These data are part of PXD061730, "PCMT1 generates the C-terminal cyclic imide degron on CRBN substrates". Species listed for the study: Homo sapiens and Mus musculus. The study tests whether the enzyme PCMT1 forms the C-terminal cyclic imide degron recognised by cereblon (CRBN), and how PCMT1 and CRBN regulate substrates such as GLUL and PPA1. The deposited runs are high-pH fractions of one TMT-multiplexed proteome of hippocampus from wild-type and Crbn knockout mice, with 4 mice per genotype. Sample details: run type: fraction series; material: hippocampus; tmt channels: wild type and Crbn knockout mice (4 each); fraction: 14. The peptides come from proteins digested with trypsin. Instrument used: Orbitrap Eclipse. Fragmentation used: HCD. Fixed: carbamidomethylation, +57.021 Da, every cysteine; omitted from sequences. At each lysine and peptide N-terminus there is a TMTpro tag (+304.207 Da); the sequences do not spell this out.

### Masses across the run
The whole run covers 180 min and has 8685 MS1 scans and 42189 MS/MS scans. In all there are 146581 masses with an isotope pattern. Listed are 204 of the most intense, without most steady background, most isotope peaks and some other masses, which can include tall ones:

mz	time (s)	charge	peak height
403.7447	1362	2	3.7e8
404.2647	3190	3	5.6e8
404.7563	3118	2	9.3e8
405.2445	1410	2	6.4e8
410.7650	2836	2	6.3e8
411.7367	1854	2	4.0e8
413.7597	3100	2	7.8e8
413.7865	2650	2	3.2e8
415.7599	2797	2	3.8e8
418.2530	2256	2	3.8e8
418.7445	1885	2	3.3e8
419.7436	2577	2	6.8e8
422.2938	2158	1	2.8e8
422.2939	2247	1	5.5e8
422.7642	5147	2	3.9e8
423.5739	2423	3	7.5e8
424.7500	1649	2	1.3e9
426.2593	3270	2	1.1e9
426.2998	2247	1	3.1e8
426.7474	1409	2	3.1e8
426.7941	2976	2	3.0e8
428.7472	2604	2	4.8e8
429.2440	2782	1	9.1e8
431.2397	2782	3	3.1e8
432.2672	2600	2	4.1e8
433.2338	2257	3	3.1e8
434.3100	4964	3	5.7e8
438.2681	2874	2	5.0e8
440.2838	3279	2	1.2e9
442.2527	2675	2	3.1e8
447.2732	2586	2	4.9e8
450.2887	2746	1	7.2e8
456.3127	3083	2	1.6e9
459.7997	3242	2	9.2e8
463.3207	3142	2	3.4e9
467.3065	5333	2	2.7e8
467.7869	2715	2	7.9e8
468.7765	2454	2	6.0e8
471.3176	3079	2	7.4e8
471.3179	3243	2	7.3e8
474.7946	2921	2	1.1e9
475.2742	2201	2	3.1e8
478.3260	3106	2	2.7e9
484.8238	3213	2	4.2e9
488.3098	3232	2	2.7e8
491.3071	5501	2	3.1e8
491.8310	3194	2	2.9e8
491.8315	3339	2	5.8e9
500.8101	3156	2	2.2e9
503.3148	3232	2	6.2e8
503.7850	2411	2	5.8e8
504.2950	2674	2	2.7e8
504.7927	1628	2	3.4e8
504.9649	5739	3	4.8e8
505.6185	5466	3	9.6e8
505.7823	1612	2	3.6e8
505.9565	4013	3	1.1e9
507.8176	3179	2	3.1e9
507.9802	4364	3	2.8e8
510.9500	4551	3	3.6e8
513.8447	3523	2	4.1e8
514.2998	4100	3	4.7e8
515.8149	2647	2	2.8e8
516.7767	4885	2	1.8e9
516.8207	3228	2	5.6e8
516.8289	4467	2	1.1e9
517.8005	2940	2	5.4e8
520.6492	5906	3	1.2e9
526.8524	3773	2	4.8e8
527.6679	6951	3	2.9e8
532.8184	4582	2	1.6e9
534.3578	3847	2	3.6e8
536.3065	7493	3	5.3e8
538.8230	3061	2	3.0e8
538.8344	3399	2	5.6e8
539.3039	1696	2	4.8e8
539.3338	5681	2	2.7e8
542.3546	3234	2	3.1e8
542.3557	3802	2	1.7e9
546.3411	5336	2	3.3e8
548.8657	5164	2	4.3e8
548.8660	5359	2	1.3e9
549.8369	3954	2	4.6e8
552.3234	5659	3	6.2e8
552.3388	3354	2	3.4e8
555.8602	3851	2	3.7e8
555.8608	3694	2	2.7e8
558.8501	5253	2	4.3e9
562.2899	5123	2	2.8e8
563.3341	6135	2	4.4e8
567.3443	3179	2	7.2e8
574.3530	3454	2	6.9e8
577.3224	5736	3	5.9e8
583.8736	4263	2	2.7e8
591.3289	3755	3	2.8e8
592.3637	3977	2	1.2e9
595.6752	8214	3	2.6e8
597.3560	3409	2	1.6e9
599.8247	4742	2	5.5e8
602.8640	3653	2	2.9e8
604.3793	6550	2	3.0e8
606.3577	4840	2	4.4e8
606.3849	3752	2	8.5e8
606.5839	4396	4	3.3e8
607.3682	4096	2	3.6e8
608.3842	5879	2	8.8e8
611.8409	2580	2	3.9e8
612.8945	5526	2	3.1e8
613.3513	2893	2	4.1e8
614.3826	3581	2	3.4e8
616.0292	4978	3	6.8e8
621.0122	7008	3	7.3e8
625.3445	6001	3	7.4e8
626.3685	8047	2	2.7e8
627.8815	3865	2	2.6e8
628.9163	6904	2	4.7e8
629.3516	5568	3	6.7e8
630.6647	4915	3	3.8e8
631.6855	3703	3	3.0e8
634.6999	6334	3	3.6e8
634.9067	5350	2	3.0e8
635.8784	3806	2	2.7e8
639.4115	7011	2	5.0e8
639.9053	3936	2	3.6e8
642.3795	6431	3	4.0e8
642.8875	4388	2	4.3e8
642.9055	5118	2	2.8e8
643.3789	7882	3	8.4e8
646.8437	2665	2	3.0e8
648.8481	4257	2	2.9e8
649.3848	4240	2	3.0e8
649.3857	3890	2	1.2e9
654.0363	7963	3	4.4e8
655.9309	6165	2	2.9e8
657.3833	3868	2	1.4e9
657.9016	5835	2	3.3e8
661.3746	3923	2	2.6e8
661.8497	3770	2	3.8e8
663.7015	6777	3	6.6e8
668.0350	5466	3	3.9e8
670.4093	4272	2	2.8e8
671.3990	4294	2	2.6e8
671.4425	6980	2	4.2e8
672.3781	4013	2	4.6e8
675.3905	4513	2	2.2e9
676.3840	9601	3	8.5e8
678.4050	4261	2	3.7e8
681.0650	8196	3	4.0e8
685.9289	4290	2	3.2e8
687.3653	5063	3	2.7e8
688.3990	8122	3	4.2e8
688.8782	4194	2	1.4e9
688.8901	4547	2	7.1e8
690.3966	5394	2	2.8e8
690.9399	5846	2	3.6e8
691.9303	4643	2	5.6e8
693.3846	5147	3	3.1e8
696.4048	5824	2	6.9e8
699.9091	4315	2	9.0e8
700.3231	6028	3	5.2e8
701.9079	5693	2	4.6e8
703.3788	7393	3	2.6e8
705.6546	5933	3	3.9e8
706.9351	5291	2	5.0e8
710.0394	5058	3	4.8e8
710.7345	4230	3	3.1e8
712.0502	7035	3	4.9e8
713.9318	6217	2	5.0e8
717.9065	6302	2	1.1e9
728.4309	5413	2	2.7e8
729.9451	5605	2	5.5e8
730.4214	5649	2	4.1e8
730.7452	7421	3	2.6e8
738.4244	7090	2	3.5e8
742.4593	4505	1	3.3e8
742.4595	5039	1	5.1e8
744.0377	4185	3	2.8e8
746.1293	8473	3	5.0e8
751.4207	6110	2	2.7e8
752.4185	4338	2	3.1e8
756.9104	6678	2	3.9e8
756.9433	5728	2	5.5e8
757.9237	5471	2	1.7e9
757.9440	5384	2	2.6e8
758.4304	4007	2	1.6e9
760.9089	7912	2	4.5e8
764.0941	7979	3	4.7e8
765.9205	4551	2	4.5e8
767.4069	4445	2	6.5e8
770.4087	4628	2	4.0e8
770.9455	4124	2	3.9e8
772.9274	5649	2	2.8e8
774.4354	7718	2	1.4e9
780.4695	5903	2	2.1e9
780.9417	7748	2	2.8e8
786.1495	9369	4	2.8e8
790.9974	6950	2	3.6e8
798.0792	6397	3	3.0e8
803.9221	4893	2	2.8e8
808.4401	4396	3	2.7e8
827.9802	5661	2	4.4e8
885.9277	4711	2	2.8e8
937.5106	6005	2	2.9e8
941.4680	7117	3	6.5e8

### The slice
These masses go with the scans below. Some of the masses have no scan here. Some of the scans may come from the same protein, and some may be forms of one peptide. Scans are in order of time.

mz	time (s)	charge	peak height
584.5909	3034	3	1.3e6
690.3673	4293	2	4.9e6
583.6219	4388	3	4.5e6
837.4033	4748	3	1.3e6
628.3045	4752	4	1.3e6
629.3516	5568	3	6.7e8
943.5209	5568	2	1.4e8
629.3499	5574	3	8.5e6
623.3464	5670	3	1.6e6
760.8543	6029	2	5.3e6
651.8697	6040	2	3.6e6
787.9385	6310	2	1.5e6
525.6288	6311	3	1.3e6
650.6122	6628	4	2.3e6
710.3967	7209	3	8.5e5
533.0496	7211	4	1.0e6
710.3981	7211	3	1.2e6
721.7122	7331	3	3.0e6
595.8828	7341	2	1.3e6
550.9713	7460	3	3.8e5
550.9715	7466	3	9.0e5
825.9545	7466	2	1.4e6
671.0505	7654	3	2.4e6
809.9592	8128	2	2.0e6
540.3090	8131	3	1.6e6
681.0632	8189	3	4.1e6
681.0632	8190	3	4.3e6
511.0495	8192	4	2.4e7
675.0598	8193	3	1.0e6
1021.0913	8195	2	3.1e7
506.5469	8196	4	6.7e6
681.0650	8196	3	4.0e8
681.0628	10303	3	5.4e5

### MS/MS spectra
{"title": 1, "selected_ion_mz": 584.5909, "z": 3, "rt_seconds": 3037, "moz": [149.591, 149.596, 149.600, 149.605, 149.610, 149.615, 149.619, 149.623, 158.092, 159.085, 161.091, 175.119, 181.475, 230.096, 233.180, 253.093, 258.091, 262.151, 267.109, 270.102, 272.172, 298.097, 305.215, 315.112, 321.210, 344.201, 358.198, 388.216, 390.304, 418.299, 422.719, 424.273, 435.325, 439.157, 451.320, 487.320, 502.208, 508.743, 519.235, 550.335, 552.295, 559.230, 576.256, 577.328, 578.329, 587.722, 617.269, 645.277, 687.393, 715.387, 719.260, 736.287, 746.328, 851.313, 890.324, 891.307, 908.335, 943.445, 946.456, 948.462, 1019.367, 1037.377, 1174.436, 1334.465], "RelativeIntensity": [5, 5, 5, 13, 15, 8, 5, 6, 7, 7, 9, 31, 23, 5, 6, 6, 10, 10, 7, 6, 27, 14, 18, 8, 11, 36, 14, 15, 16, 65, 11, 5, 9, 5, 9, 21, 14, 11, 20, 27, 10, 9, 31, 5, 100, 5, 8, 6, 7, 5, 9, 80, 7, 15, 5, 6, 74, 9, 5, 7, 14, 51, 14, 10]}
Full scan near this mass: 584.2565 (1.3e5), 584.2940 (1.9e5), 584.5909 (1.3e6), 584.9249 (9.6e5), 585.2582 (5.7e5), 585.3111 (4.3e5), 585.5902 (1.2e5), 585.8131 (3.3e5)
Match: LCHEGDCGPCSR (0.99)
Fragment ions: {"158.092": "y1-NH3", "175.119": "y1", "230.096": "int(PC-CO)", "258.091": "int(PC)", "262.151": "y2", "267.109": "int(HE)", "270.102": "int(CH-CO)", "298.097": "int(CH)", "305.215": "tag ion", "315.112": "int(CGP)", "358.198": "b3++", "390.304": "a1", "418.299": "b1", "422.719": "b4++", "439.157": "int(HEGD)", "502.208": "y4-NH3", "508.743": "b6++", "519.235": "y4", "550.335": "a2", "559.230": "y5-NH3", "576.256": "y5", "578.329": "b2", "587.722": "y10++", "617.269": "b8++", "687.393": "a3", "715.387": "b3", "719.260": "y6-NH3", "736.287": "y6", "851.313": "y7", "890.324": "y8-H2O", "891.307": "y8-NH3", "908.335": "y8", "1019.367": "y9-H2O", "1037.377": "y9", "1174.436": "y10", "1334.465": "y11"}

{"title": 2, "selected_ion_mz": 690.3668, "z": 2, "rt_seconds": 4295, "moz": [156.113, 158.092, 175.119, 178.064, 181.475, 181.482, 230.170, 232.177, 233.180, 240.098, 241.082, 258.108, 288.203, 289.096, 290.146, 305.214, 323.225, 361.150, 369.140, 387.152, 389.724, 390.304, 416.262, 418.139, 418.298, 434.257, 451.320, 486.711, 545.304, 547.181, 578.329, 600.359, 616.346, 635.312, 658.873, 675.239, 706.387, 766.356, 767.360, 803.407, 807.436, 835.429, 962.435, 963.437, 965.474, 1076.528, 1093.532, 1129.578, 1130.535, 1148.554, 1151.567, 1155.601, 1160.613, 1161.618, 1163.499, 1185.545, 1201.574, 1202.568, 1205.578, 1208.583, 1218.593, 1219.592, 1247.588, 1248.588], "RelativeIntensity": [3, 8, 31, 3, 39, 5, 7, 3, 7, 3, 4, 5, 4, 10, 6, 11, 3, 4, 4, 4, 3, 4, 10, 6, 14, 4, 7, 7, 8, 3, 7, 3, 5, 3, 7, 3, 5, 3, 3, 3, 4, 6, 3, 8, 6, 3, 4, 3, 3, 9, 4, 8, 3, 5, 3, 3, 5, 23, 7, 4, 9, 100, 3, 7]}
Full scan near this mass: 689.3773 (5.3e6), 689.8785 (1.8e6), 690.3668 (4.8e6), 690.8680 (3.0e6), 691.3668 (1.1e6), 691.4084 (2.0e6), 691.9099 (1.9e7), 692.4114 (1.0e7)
Match: LCQEEQLR (0.99)
Fragment ions: {"158.092": "y1-NH3", "175.119": "y1", "288.203": "y2", "305.214": "tag ion", "369.140": "int(QEE-H2O)", "387.152": "int(QEE)", "390.304": "a1", "416.262": "y3", "418.139": "int(CQE)", "418.298": "b1", "545.304": "y4", "547.181": "int(CQEE)", "578.329": "b2", "706.387": "b3", "807.436": "a4", "835.429": "b4", "962.435": "y7"}

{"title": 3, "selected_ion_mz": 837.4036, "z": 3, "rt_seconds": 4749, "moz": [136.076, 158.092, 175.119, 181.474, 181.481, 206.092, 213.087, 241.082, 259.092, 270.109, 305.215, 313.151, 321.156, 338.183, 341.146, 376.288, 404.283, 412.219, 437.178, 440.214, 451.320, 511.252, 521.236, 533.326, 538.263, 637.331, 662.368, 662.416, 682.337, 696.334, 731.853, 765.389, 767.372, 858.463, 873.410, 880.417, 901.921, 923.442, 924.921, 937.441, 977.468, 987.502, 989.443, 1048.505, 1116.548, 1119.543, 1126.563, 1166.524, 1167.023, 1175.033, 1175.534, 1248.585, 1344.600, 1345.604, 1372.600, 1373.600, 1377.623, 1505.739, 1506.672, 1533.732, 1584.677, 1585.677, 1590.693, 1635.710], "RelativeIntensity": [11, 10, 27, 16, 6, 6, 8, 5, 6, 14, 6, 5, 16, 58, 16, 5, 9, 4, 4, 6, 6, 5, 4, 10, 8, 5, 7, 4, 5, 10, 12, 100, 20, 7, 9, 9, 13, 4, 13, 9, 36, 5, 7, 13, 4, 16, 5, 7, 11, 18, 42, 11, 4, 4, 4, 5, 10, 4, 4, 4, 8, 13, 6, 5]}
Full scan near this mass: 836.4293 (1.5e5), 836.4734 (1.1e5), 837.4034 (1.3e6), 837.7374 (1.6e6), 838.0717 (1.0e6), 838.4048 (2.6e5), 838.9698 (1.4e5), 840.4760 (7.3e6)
Match: VEEGREEEEAAPDGAVAEYR (0.99)
Fragment ions: {"136.076": "imm. Y", "158.092": "y1-NH3", "175.119": "y1", "213.087": "int(PD)", "241.082": "int(EE-H2O)", "259.092": "int(EE)", "270.109": "int(PDG)", "305.215": "tag ion", "321.156": "y2-NH3", "338.183": "y2", "341.146": "int(APDG)", "376.288": "a1", "404.283": "b1", "440.214": "int(PDGAV)", "511.252": "int(PDGAVA)", "521.236": "y4-NH3", "533.326": "b2", "538.263": "y4", "637.331": "y5", "662.368": "b3", "696.334": "b9++", "731.853": "b10++", "765.389": "y7", "767.372": "b11++", "858.463": "b5-NH3", "873.410": "b13++", "880.417": "y8", "901.921": "b14++", "924.921": "y17++", "937.441": "b15++", "977.468": "y9", "987.502": "b6-NH3", "989.443": "y18++", "1048.505": "y10", "1116.548": "b7-NH3", "1119.543": "y11", "1248.585": "y12", "1377.623": "y13", "1505.739": "a11", "1506.672": "y14", "1533.732": "b11", "1635.710": "y15"}

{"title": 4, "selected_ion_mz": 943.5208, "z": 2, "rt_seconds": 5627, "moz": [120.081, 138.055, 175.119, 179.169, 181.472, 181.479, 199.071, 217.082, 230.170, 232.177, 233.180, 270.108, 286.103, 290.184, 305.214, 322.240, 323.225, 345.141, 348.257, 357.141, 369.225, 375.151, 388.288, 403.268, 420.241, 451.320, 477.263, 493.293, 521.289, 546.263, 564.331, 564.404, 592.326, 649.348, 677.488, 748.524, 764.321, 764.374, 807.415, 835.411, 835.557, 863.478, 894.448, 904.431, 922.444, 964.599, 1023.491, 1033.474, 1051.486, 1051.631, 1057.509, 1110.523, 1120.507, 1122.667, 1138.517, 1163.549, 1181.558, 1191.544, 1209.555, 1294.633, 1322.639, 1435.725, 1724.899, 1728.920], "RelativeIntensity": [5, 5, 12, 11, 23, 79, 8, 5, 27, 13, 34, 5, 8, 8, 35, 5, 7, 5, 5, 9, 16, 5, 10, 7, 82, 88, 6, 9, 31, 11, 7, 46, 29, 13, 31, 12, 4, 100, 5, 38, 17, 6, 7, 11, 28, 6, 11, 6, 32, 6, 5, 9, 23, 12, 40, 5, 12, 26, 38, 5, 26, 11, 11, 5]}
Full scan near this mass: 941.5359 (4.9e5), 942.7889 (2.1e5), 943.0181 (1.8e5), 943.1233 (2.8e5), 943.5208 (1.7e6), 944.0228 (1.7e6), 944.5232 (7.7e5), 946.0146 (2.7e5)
Match: DTAGDASESALLK (0.99)
Fragment ions: {"199.071": "int(SE-H2O)", "217.082": "int(SE)", "305.214": "tag ion", "345.141": "int(TAGD)", "375.151": "int(ASES)", "420.241": "b1", "451.320": "y1", "493.293": "a2", "521.289": "b2", "564.331": "a3", "564.404": "y2", "592.326": "b3", "649.348": "b4", "677.488": "y3", "748.524": "y4", "764.374": "b5", "807.415": "a6", "835.411": "b6", "835.557": "y5", "894.448": "a7", "904.431": "b7-H2O", "922.444": "b7", "964.599": "y6", "1023.491": "a8", "1033.474": "b8-H2O", "1051.486": "b8", "1051.631": "y7", "1110.523": "a9", "1120.507": "b9-H2O", "1122.667": "y8", "1138.517": "b9", "1181.558": "a10", "1191.544": "b10-H2O", "1209.555": "b10", "1322.639": "b11", "1435.725": "b12"}

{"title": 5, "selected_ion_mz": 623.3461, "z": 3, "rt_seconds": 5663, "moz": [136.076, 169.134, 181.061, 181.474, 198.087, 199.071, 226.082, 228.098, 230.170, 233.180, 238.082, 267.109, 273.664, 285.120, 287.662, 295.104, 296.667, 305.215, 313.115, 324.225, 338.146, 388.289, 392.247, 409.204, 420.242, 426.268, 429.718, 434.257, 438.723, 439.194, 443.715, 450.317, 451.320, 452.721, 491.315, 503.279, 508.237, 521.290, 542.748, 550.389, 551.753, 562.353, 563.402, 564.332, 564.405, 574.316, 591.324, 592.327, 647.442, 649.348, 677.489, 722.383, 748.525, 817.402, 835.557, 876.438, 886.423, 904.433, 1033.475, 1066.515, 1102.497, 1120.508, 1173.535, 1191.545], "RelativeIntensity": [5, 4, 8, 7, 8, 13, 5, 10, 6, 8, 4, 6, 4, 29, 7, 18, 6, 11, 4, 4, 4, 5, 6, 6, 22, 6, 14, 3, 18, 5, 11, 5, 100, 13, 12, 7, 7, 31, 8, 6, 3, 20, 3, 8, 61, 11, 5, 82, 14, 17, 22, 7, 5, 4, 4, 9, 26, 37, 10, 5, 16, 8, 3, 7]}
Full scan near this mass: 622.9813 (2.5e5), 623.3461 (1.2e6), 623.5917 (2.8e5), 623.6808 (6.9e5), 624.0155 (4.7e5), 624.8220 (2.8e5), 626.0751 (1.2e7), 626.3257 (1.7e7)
Compared with scan 4, the neutral mass is about 18.01 Da lighter. Shared peaks include scan 4's b2, b3, b4, y1, y2, y3, y4 and y5. Shifted by that mass: scan 4's b6 to 817.402, b7 to 904.433, b8 to 1033.475, b9 to 1120.508, b10 to 1191.545.
Match: DTAGD(-h2o)ASESALLK (0.85); DTAGDAS(-h2o)ESALLK (0.05)
The doubt is over which residue is modified.
Fragment ions (first sequence): {"226.082": "int(AGD(-h2o))", "305.215": "tag ion", "313.115": "int(GD(-h2o)AS)", "392.247": "a1", "420.242": "b1", "451.320": "y1", "503.279": "b2-H2O", "521.290": "b2", "564.332": "a3", "564.405": "y2", "574.316": "b3-H2O", "592.327": "b3", "649.348": "b4", "677.489": "y3", "748.525": "y4", "817.402": "b6", "835.557": "y5", "876.438": "a7", "886.423": "b7-H2O", "904.433": "b7", "1033.475": "b8", "1102.497": "b9-H2O", "1120.508": "b9", "1173.535": "b10-H2O", "1191.545": "b10"}

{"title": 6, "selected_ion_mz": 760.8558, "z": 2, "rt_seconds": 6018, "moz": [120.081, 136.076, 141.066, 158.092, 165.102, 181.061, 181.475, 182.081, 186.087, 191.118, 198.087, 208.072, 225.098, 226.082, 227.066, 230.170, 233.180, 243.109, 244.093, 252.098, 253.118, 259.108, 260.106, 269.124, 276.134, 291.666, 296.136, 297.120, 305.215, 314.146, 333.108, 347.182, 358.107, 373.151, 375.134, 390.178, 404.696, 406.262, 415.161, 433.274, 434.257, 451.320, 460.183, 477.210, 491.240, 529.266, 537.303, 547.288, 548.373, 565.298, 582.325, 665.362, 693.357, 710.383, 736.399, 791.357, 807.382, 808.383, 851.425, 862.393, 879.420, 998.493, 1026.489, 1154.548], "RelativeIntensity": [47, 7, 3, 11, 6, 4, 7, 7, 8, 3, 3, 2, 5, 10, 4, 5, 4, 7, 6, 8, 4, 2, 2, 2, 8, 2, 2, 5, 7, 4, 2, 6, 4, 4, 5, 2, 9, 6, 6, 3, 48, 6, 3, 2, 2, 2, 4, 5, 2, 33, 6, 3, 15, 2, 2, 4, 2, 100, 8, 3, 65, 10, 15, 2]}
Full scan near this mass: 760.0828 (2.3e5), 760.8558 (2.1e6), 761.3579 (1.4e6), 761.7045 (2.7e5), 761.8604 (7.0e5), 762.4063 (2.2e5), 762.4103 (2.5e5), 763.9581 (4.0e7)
Match: EMQDAFQNAY (0.99)
Fragment ions: {"120.081": "imm. F", "136.076": "imm. Y", "158.092": "int(NA-CO)", "182.081": "y1", "186.087": "int(NA)", "243.109": "int(QN)", "244.093": "int(QD)", "253.118": "y2", "260.106": "int(MQ)", "276.134": "int(FQ)", "305.215": "tag ion", "314.146": "int(QNA)", "375.134": "int(MQD)", "390.178": "int(FQN)", "406.262": "a1", "434.257": "b1", "477.210": "y4-H2O", "537.303": "a2", "547.288": "b2-H2O", "565.298": "b2", "665.362": "a3", "693.357": "b3", "791.357": "b4-NH3", "808.383": "b4", "851.425": "a5", "862.393": "b5-NH3", "879.420": "b5", "998.493": "a6", "1026.489": "b6", "1154.548": "b7"}

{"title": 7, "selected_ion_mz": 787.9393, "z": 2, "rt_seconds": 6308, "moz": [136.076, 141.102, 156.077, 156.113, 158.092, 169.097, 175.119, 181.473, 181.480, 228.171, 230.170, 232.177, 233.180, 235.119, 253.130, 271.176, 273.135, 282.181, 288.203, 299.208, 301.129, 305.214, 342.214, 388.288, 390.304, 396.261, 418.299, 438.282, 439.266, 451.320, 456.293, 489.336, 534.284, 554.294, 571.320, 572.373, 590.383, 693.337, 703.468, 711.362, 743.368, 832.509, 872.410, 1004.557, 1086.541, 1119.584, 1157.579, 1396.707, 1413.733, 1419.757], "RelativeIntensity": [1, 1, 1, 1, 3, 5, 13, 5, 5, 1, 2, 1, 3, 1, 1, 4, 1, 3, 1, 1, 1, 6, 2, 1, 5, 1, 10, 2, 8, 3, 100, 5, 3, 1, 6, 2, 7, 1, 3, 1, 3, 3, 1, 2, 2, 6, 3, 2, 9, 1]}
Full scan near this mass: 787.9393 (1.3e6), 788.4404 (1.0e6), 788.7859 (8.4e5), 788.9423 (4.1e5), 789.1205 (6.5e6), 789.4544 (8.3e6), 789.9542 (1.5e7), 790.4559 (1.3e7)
Match: LATIEGDDPALR (0.99)
Fragment ions: {"141.102": "int(PA-CO)", "158.092": "y1-NH3", "169.097": "int(PA)", "175.119": "y1", "271.176": "y2-NH3", "282.181": "int(PAL)", "288.203": "y2", "305.214": "tag ion", "342.214": "y3-NH3", "390.304": "a1", "418.299": "b1", "438.282": "y4-H2O", "439.266": "y4-NH3", "456.293": "y4", "489.336": "b2", "554.294": "y5-NH3", "571.320": "y5", "572.373": "b3-H2O", "590.383": "b3", "703.468": "b4", "743.368": "y7", "832.509": "b5", "872.410": "y8", "1004.557": "b7", "1086.541": "y10", "1119.584": "b8", "1157.579": "y11"}

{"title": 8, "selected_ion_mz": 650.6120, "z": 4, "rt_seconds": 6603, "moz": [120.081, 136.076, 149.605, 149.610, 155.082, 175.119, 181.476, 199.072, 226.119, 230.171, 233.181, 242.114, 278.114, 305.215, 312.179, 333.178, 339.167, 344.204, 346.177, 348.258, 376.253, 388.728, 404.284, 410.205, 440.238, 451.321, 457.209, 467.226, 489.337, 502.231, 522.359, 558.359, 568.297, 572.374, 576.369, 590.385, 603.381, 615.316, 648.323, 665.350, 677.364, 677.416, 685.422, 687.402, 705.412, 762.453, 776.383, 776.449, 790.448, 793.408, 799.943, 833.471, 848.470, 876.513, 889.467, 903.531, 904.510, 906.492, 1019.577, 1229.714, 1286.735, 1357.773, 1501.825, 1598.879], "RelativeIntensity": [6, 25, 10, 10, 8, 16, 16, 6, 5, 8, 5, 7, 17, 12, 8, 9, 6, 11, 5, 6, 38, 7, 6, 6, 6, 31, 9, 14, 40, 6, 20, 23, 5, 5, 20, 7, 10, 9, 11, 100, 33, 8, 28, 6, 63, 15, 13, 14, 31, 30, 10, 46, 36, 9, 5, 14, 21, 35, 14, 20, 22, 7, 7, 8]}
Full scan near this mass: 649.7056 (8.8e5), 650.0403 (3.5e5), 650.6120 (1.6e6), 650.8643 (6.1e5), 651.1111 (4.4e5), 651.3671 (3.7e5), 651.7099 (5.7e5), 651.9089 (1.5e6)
Match: AISEAGAPPGSAGPLLLQPQQHR (0.99)
Fragment ions: {"155.082": "int(PG)", "175.119": "y1", "226.119": "int(QP)", "242.114": "int(PGS)", "305.215": "tag ion", "312.179": "y2", "333.178": "y5++", "339.167": "int(PPGS)", "348.258": "a1", "376.253": "b1", "410.205": "int(PPGSA)", "440.238": "y3", "467.226": "int(PPGSAG)", "489.337": "b2", "558.359": "b3-H2O", "568.297": "y4", "576.369": "b3", "648.323": "y5-NH3", "665.350": "y5", "677.416": "a4", "687.402": "b4-H2O", "705.412": "b4", "776.383": "y6-NH3", "776.449": "b5", "793.408": "y6", "799.943": "y15++", "833.471": "b6", "848.470": "y16++", "876.513": "a7", "889.467": "y7-NH3", "904.510": "b7", "906.492": "y7", "1019.577": "y8", "1229.714": "y10", "1286.735": "y11", "1357.773": "y12", "1501.825": "y14", "1598.879": "y15"}

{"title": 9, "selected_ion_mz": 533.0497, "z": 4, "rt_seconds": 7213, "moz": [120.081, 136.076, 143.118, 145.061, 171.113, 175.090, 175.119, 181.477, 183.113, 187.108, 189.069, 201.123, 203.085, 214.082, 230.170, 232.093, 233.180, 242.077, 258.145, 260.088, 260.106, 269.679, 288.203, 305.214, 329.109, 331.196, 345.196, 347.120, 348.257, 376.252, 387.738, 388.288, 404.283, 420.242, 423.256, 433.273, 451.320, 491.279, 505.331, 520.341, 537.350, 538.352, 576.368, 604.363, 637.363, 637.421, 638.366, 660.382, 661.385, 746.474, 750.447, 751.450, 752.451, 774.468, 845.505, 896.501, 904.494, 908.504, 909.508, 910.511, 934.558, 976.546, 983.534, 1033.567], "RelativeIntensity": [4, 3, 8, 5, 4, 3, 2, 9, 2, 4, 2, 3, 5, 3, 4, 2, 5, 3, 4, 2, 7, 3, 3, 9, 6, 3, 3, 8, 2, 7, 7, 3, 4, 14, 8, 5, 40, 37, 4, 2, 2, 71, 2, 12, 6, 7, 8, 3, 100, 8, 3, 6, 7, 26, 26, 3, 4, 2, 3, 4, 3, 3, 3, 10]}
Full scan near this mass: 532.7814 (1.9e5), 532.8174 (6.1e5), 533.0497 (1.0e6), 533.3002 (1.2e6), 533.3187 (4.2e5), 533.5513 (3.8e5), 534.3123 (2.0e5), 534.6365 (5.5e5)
Match: ADIGIAMGISGSDVSK (0.99)
Fragment ions: {"143.118": "int(IG-CO)", "145.061": "int(SG)", "171.113": "int(IG)", "175.090": "int(AM-CO)", "183.113": "int(IS-H2O)", "187.108": "int(VS)", "189.069": "int(MG)", "201.123": "int(IS)", "203.085": "int(AM)", "214.082": "int(SGS-H2O)", "232.093": "int(SGS)", "242.077": "int(GSD-H2O)", "258.145": "int(GIS)", "260.088": "int(GSD)", "260.106": "int(AMG)", "269.679": "y2++", "305.214": "tag ion", "347.120": "int(SGSD)", "348.257": "a1", "376.252": "b1", "420.242": "y5++", "451.320": "y1", "491.279": "b2", "520.341": "y2-H2O", "538.352": "y2", "576.368": "a3", "604.363": "b3", "637.421": "y3", "661.385": "b4", "746.474": "a5", "752.451": "y4", "774.468": "b5", "845.505": "b6", "896.501": "y6", "976.546": "b7", "983.534": "y7", "1033.567": "b8"}

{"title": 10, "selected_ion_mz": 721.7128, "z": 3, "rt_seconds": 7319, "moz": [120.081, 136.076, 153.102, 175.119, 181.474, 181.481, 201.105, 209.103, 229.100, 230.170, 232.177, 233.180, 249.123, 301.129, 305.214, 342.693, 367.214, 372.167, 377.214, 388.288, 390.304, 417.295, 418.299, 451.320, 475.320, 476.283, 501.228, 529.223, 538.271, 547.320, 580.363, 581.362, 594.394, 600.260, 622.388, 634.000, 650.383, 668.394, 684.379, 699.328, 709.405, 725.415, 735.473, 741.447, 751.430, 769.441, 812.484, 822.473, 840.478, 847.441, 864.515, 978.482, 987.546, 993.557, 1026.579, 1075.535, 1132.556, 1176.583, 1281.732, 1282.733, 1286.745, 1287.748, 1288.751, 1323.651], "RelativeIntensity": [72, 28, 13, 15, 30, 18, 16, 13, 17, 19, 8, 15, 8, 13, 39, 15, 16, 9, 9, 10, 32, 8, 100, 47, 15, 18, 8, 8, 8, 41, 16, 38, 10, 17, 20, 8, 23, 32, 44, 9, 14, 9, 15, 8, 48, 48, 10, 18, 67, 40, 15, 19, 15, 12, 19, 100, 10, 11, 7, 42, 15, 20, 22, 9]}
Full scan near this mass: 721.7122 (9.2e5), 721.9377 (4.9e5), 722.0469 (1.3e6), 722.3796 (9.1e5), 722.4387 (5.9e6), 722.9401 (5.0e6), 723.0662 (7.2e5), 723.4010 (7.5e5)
Match: IYSTAFTPMYHAVTTR (0.99)
Fragment ions: {"120.081": "imm. F", "136.076": "imm. Y", "175.119": "y1", "201.105": "int(PM-CO)", "209.103": "int(HA)", "229.100": "int(PM)", "249.123": "int(FT)", "301.129": "int(YH)", "305.214": "tag ion", "342.693": "y6++", "372.167": "int(YHA)", "377.214": "y3", "390.304": "a1", "418.299": "b1", "476.283": "y4", "529.223": "int(PMYH)", "538.271": "y9++", "547.320": "y5", "581.362": "b2", "600.260": "int(PMYHA)", "650.383": "b3-H2O", "668.394": "b3", "684.379": "y6", "699.328": "int(PMYHAV)", "741.447": "a4", "751.430": "b4-H2O", "769.441": "b4", "812.484": "a5", "822.473": "b5-H2O", "840.478": "b5", "847.441": "y7", "978.482": "y8", "987.546": "b6", "1075.535": "y9", "1176.583": "y10", "1323.651": "y11"}
Probably co-isolated: LGFLEEK/2 at m/z 722.44, with y1 451.320, b2 475.320, y2 580.363, b3 622.388, y3 709.405, b4 735.473, b5 864.515, b6 993.557, y6 1026.579

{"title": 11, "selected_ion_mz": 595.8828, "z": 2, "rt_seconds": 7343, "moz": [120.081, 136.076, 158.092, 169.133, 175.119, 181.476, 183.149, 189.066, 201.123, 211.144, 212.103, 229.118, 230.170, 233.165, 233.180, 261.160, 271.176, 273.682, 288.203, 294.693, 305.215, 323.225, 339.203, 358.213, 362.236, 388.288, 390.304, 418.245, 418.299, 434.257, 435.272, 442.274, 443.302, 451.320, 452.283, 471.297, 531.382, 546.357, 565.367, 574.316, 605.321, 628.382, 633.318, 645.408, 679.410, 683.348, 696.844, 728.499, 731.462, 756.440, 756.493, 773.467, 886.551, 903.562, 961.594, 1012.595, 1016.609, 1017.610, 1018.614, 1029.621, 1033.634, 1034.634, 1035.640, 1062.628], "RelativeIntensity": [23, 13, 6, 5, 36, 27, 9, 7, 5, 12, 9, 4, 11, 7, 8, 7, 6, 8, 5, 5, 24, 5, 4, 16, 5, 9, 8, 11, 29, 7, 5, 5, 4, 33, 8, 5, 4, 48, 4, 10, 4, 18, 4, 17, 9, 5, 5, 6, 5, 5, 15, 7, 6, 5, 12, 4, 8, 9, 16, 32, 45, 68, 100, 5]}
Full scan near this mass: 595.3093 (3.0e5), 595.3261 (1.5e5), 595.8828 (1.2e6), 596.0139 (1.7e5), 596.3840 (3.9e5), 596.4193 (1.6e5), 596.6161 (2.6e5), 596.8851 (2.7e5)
Match: LQPLFLR (0.95)
Fragment ions: {"120.081": "imm. F", "158.092": "y1-NH3", "175.119": "y1", "271.176": "y2-NH3", "288.203": "y2", "305.215": "tag ion", "339.203": "int(QPL)", "358.213": "int(PLF)", "390.304": "a1", "418.245": "y3-NH3", "418.299": "b1", "435.272": "y3", "471.297": "int(PLFL)", "546.357": "b2", "628.382": "y5-NH3", "645.408": "y5", "728.499": "a4", "756.440": "y6-NH3", "756.493": "b4", "773.467": "y6", "903.562": "b5"}

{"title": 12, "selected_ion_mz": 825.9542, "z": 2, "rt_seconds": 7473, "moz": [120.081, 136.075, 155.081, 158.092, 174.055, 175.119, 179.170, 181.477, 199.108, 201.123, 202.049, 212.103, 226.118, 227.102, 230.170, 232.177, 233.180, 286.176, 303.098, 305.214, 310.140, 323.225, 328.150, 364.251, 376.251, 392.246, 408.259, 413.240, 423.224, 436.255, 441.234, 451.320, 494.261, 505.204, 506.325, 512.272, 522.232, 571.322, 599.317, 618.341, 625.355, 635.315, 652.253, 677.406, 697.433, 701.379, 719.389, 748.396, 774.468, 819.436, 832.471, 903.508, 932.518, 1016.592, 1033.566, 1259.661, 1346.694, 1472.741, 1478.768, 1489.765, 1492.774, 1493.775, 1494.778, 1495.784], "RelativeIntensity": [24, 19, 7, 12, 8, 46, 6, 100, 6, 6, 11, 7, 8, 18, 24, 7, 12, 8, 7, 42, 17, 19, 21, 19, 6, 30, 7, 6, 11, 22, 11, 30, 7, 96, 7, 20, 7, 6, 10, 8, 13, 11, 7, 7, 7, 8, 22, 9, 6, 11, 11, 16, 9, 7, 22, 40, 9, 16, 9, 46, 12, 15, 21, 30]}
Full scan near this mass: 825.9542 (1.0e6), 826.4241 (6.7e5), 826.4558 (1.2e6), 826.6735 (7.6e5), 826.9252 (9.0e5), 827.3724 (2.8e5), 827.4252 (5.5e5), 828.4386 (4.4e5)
Match: SPETIALIW(diox)ER (0.90)
Fragment ions: {"158.092": "y1-NH3", "175.119": "y1", "286.176": "int(TIA)", "305.214": "tag ion", "310.140": "int(PET-H2O)", "328.150": "int(PET)", "364.251": "a1", "392.246": "b1", "441.234": "int(PETI)", "505.204": "y3-NH3", "512.272": "int(PETIA)", "522.232": "y3", "618.341": "b3", "625.355": "int(PETIAL)", "635.315": "y4", "701.379": "b4-H2O", "719.389": "b4", "748.396": "y5", "819.436": "y6", "832.471": "b5", "903.508": "b6", "932.518": "y7", "1016.592": "b7", "1033.566": "y8", "1259.661": "y10"}

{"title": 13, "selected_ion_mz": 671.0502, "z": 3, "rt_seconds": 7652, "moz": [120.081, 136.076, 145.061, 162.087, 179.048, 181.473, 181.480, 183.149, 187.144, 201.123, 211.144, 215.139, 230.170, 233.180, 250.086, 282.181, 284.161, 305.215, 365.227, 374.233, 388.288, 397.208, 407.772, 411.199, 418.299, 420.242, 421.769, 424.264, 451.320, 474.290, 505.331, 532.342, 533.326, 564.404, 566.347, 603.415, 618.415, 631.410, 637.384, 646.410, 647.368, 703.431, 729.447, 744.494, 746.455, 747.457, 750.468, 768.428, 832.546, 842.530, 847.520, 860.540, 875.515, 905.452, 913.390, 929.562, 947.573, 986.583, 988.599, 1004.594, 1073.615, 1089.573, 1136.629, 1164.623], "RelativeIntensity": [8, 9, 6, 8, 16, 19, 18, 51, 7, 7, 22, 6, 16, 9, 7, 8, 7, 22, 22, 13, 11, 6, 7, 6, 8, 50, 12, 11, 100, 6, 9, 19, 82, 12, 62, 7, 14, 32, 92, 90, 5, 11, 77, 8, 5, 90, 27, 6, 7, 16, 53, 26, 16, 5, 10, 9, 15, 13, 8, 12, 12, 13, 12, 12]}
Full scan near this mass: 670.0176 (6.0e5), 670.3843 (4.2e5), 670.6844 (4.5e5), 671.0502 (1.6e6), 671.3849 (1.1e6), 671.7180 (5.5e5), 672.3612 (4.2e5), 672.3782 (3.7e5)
Match: DLITLSGCPLADK (0.99)
Fragment ions: {"145.061": "int(SG)", "183.149": "int(PL-CO)", "187.144": "int(IT-CO)", "201.123": "int(LS)", "211.144": "int(PL)", "215.139": "int(IT)", "282.181": "int(PLA)", "305.215": "tag ion", "397.208": "int(PLAD)", "420.242": "b1", "424.264": "y5++", "451.320": "y1", "505.331": "a2", "533.326": "b2", "566.347": "y2", "618.415": "a3", "637.384": "y3", "646.410": "b3", "729.447": "b4-H2O", "747.457": "b4", "750.468": "y4", "832.546": "a5", "842.530": "b5-H2O", "847.520": "y5", "860.540": "b5", "929.562": "b6-H2O", "947.573": "b6", "986.583": "b7-H2O", "1004.594": "b7", "1136.629": "a8", "1164.623": "b8"}

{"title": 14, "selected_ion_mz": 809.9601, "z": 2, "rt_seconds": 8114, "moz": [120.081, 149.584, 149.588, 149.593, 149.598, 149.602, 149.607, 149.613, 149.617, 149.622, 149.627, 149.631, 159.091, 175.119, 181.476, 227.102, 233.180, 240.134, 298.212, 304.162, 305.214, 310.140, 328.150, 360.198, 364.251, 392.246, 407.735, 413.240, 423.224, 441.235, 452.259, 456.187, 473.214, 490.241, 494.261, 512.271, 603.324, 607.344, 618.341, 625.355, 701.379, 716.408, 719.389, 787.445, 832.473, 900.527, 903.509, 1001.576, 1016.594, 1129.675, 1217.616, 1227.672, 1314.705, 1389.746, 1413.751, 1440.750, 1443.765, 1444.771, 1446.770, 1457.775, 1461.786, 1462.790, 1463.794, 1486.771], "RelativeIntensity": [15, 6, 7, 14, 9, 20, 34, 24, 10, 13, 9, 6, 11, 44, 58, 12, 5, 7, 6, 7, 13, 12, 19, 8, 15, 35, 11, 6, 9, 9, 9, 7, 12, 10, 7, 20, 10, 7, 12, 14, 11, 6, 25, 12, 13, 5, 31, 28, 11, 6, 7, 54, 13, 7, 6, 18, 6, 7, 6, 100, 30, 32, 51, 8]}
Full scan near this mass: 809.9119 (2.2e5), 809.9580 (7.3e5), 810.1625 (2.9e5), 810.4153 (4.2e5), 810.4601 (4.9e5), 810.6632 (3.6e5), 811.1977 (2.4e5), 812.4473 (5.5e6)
Compared with scan 12, this peptide measures about 31.99 Da lighter. Shared peaks include that scan's b1, b3, b4, b5, b6, b7 and y1. Shifted by that mass: scan 12's y3 to 490.241, y4 to 603.324, y5 to 716.408, y6 to 787.445, y7 to 900.527.
Match: SPETIALIWER (0.99)
Fragment ions: {"159.091": "imm. W", "175.119": "y1", "298.212": "int(IAL)", "304.162": "y2", "305.214": "tag ion", "310.140": "int(PET-H2O)", "328.150": "int(PET)", "364.251": "a1", "392.246": "b1", "441.235": "int(PETI)", "473.214": "y3-NH3", "490.241": "y3", "512.271": "int(PETIA)", "603.324": "y4", "618.341": "b3", "625.355": "int(PETIAL)", "701.379": "b4-H2O", "716.408": "y5", "719.389": "b4", "787.445": "y6", "832.473": "b5", "900.527": "y7", "903.509": "b6", "1001.576": "y8", "1016.594": "b7", "1129.675": "b8", "1227.672": "y10"}

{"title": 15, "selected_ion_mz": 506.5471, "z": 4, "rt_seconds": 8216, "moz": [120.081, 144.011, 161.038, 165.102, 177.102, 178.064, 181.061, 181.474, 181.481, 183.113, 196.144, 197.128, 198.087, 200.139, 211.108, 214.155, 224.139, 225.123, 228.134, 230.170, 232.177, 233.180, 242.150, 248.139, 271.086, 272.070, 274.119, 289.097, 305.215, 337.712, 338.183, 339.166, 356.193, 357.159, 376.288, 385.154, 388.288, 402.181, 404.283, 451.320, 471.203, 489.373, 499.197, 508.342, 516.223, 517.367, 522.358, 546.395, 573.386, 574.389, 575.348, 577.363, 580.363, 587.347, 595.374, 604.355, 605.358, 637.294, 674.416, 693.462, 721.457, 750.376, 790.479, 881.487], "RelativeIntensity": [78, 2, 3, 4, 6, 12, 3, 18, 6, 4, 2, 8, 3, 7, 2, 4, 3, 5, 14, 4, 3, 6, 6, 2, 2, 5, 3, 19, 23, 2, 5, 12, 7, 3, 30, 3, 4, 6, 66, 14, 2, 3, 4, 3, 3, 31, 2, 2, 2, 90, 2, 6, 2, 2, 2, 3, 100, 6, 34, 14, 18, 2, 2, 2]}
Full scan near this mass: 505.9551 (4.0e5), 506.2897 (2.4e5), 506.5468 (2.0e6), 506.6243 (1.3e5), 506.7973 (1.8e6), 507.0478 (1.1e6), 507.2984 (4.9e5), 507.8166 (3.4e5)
Match: VLGFCQLNLPS(-h2o)GK (0.85)
Fragment ions: {"120.081": "imm. F", "200.139": "int(LN-CO)", "214.155": "int(QL-CO)", "228.134": "int(LN)", "242.150": "int(QL)", "289.097": "int(CQ)", "305.215": "tag ion", "337.712": "y4++", "356.193": "int(QLN)", "376.288": "a1", "402.181": "int(CQL)", "404.283": "b1", "451.320": "y1", "489.373": "a2", "508.342": "y2", "516.223": "int(CQLN)", "517.367": "b2", "546.395": "a3", "574.389": "b3", "577.363": "y3", "674.416": "y4", "693.462": "a4", "721.457": "b4", "881.487": "b5"}

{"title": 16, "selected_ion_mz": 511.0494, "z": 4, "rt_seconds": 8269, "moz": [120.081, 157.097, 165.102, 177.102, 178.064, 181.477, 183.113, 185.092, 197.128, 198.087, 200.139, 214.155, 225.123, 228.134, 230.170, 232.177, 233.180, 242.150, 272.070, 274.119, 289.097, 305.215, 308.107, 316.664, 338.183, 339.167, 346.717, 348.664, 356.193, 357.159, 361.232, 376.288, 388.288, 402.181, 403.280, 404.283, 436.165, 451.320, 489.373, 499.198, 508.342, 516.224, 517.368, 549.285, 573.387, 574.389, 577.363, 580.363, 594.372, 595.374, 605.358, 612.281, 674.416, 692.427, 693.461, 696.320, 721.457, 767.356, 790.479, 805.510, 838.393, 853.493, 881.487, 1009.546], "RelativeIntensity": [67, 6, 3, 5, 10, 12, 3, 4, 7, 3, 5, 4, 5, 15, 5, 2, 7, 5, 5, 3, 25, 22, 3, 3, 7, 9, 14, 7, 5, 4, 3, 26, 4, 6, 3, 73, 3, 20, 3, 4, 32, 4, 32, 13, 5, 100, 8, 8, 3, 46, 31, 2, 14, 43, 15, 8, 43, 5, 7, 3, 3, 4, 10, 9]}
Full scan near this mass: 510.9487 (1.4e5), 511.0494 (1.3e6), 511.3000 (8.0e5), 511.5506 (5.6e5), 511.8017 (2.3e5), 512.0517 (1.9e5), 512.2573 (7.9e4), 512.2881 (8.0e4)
Compared with scan 15, the neutral mass is about 18.01 Da heavier. Recurring here: scan 15's b1, b2, b3, b4, b5, y1 and y2. Shifted by that mass, divided by the ion's charge: scan 15's y3 to 595.374, y4 to 692.427, y4++ to 346.717.
Match: VLGFCQLNLPSGK (0.99)
Fragment ions: {"120.081": "imm. F", "157.097": "int(PS-CO)", "185.092": "int(PS)", "200.139": "int(LN-CO)", "214.155": "int(QL-CO)", "228.134": "int(LN)", "242.150": "int(QL)", "289.097": "int(CQ)", "305.215": "tag ion", "308.107": "int(FC)", "346.717": "y4++", "356.193": "int(QLN)", "376.288": "a1", "402.181": "int(CQL)", "404.283": "b1", "436.165": "int(FCQ)", "451.320": "y1", "489.373": "a2", "508.342": "y2", "516.224": "int(CQLN)", "517.368": "b2", "574.389": "b3", "577.363": "y3-H2O", "595.374": "y3", "674.416": "y4-H2O", "692.427": "y4", "693.461": "a4", "721.457": "b4", "805.510": "y5", "853.493": "a5", "881.487": "b5", "1009.546": "b6"}

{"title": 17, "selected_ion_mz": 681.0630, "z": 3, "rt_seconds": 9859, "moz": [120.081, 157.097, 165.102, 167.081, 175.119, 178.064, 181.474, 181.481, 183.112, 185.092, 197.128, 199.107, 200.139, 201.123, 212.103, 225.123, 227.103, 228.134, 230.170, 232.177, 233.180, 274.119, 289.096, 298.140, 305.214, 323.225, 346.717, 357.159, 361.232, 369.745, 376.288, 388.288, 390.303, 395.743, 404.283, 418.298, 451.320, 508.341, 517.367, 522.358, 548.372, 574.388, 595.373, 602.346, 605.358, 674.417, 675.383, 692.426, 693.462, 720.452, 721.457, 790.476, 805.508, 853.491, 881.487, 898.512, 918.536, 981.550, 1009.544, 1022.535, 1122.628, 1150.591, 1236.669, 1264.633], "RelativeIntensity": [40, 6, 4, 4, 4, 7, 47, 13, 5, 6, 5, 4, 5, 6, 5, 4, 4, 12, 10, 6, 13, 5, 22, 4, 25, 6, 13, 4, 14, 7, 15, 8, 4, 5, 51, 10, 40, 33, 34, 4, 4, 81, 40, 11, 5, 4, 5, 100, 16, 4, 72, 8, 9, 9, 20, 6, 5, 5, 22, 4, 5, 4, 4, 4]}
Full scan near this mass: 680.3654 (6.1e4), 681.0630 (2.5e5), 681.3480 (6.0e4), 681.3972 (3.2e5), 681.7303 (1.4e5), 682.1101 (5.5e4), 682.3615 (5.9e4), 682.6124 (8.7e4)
Same neutral mass as scan 16, in a different charge state, but 26 min later. The peaks in common include that scan's b5, b6, y1, y2, y3, y4, y4++ and y5.
Match: VLGFCQLNLPSGK (0.99)
Fragment ions: {"120.081": "imm. F", "157.097": "int(PS-CO)", "167.081": "int(PS-H2O)", "185.092": "int(PS)", "200.139": "int(LN-CO)", "228.134": "int(LN)", "289.096": "int(CQ)", "305.214": "tag ion", "346.717": "y4++", "376.288": "a1", "404.283": "b1", "451.320": "y1", "508.341": "y2", "517.367": "b2", "574.388": "b3", "595.373": "y3", "674.417": "y4-H2O", "675.383": "precursor-NH3+++", "692.426": "y4", "693.462": "a4", "721.457": "b4", "805.508": "y5", "853.491": "a5", "881.487": "b5", "981.550": "a6", "1009.544": "b6", "1122.628": "b7", "1236.669": "b8"}

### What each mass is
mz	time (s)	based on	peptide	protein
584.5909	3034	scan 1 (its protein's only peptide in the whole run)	LCHEGDCGPCSR	Nfx1 (rests on one peptide)
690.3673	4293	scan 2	LCQEEQLR	Psd2
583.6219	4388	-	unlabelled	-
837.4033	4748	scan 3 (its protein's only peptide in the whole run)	VEEGREEEEAAPDGAVAEYR	Cwc27 (rests on one peptide)
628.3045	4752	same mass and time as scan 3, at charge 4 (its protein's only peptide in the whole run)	VEEGREEEEAAPDGAVAEYR	Cwc27 (rests on one peptide)
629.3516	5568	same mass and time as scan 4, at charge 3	DTAGDASESALLK	Atp1a2
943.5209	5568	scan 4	DTAGDASESALLK	Atp1a2
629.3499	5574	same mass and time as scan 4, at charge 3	DTAGDASESALLK	Atp1a2
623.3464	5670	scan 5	DTAGD(-h2o)ASESALLK (site uncertain)	Atp1a2
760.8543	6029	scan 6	EMQDAFQNAY	Atp1a2
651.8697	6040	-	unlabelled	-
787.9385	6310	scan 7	LATIEGDDPALR	Psd2
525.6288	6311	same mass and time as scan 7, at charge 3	LATIEGDDPALR	Psd2
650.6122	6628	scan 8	AISEAGAPPGSAGPLLLQPQQHR	Tmem121b
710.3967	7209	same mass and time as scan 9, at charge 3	ADIGIAMGISGSDVSK	Atp1a2 (or a close relative)
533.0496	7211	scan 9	ADIGIAMGISGSDVSK	Atp1a2 (or a close relative)
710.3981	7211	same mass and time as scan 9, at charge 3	ADIGIAMGISGSDVSK	Atp1a2 (or a close relative)
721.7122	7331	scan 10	IYSTAFTPMYHAVTTR	Gsr
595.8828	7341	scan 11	LQPLFLR	Tmem121b
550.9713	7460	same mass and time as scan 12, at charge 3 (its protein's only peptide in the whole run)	SPETIALIW(diox)ER	Acss1 (rests on one peptide)
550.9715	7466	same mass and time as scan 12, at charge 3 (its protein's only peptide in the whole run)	SPETIALIW(diox)ER	Acss1 (rests on one peptide)
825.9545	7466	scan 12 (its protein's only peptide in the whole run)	SPETIALIW(diox)ER	Acss1 (rests on one peptide)
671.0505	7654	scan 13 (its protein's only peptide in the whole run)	DLITLSGCPLADK	Myt1l (rests on one peptide)
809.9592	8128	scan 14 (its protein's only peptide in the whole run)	SPETIALIWER	Acss1 (rests on one peptide)
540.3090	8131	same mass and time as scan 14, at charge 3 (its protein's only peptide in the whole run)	SPETIALIWER	Acss1 (rests on one peptide)
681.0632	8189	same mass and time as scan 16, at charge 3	VLGFCQLNLPSGK	Atp1a2
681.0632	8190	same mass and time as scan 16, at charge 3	VLGFCQLNLPSGK	Atp1a2
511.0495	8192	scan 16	VLGFCQLNLPSGK	Atp1a2
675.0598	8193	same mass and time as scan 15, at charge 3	VLGFCQLNLPS(-h2o)GK	Atp1a2
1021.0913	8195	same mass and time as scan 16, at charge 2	VLGFCQLNLPSGK	Atp1a2
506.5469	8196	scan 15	VLGFCQLNLPS(-h2o)GK	Atp1a2
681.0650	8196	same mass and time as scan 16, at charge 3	VLGFCQLNLPSGK	Atp1a2
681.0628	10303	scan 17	VLGFCQLNLPSGK	Atp1a2

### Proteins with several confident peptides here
- Scans 2 and 7: 2 peptides of PH and SEC7 domain-containing protein 2 (Psd2, Q6P1I6). These scans cover residues 651-658 and 730-741 of its 770 residues.
- Scans 4, 5, 6, 9, 15, 16 and 17: 4 peptides of Sodium/potassium-transporting ATPase subunit alpha-2 (Atp1a2, Q6PIE5). These scans cover residues 444-456, 530-539, 549-561 and 725-740 of its 1020 residues. 1 of the peptides could also come from a close relative.
- Scans 8 and 11: 2 peptides of Transmembrane protein 121B (Tmem121b, Q99MX7). These scans cover residues 27-33 and 365-387 of its 572 residues.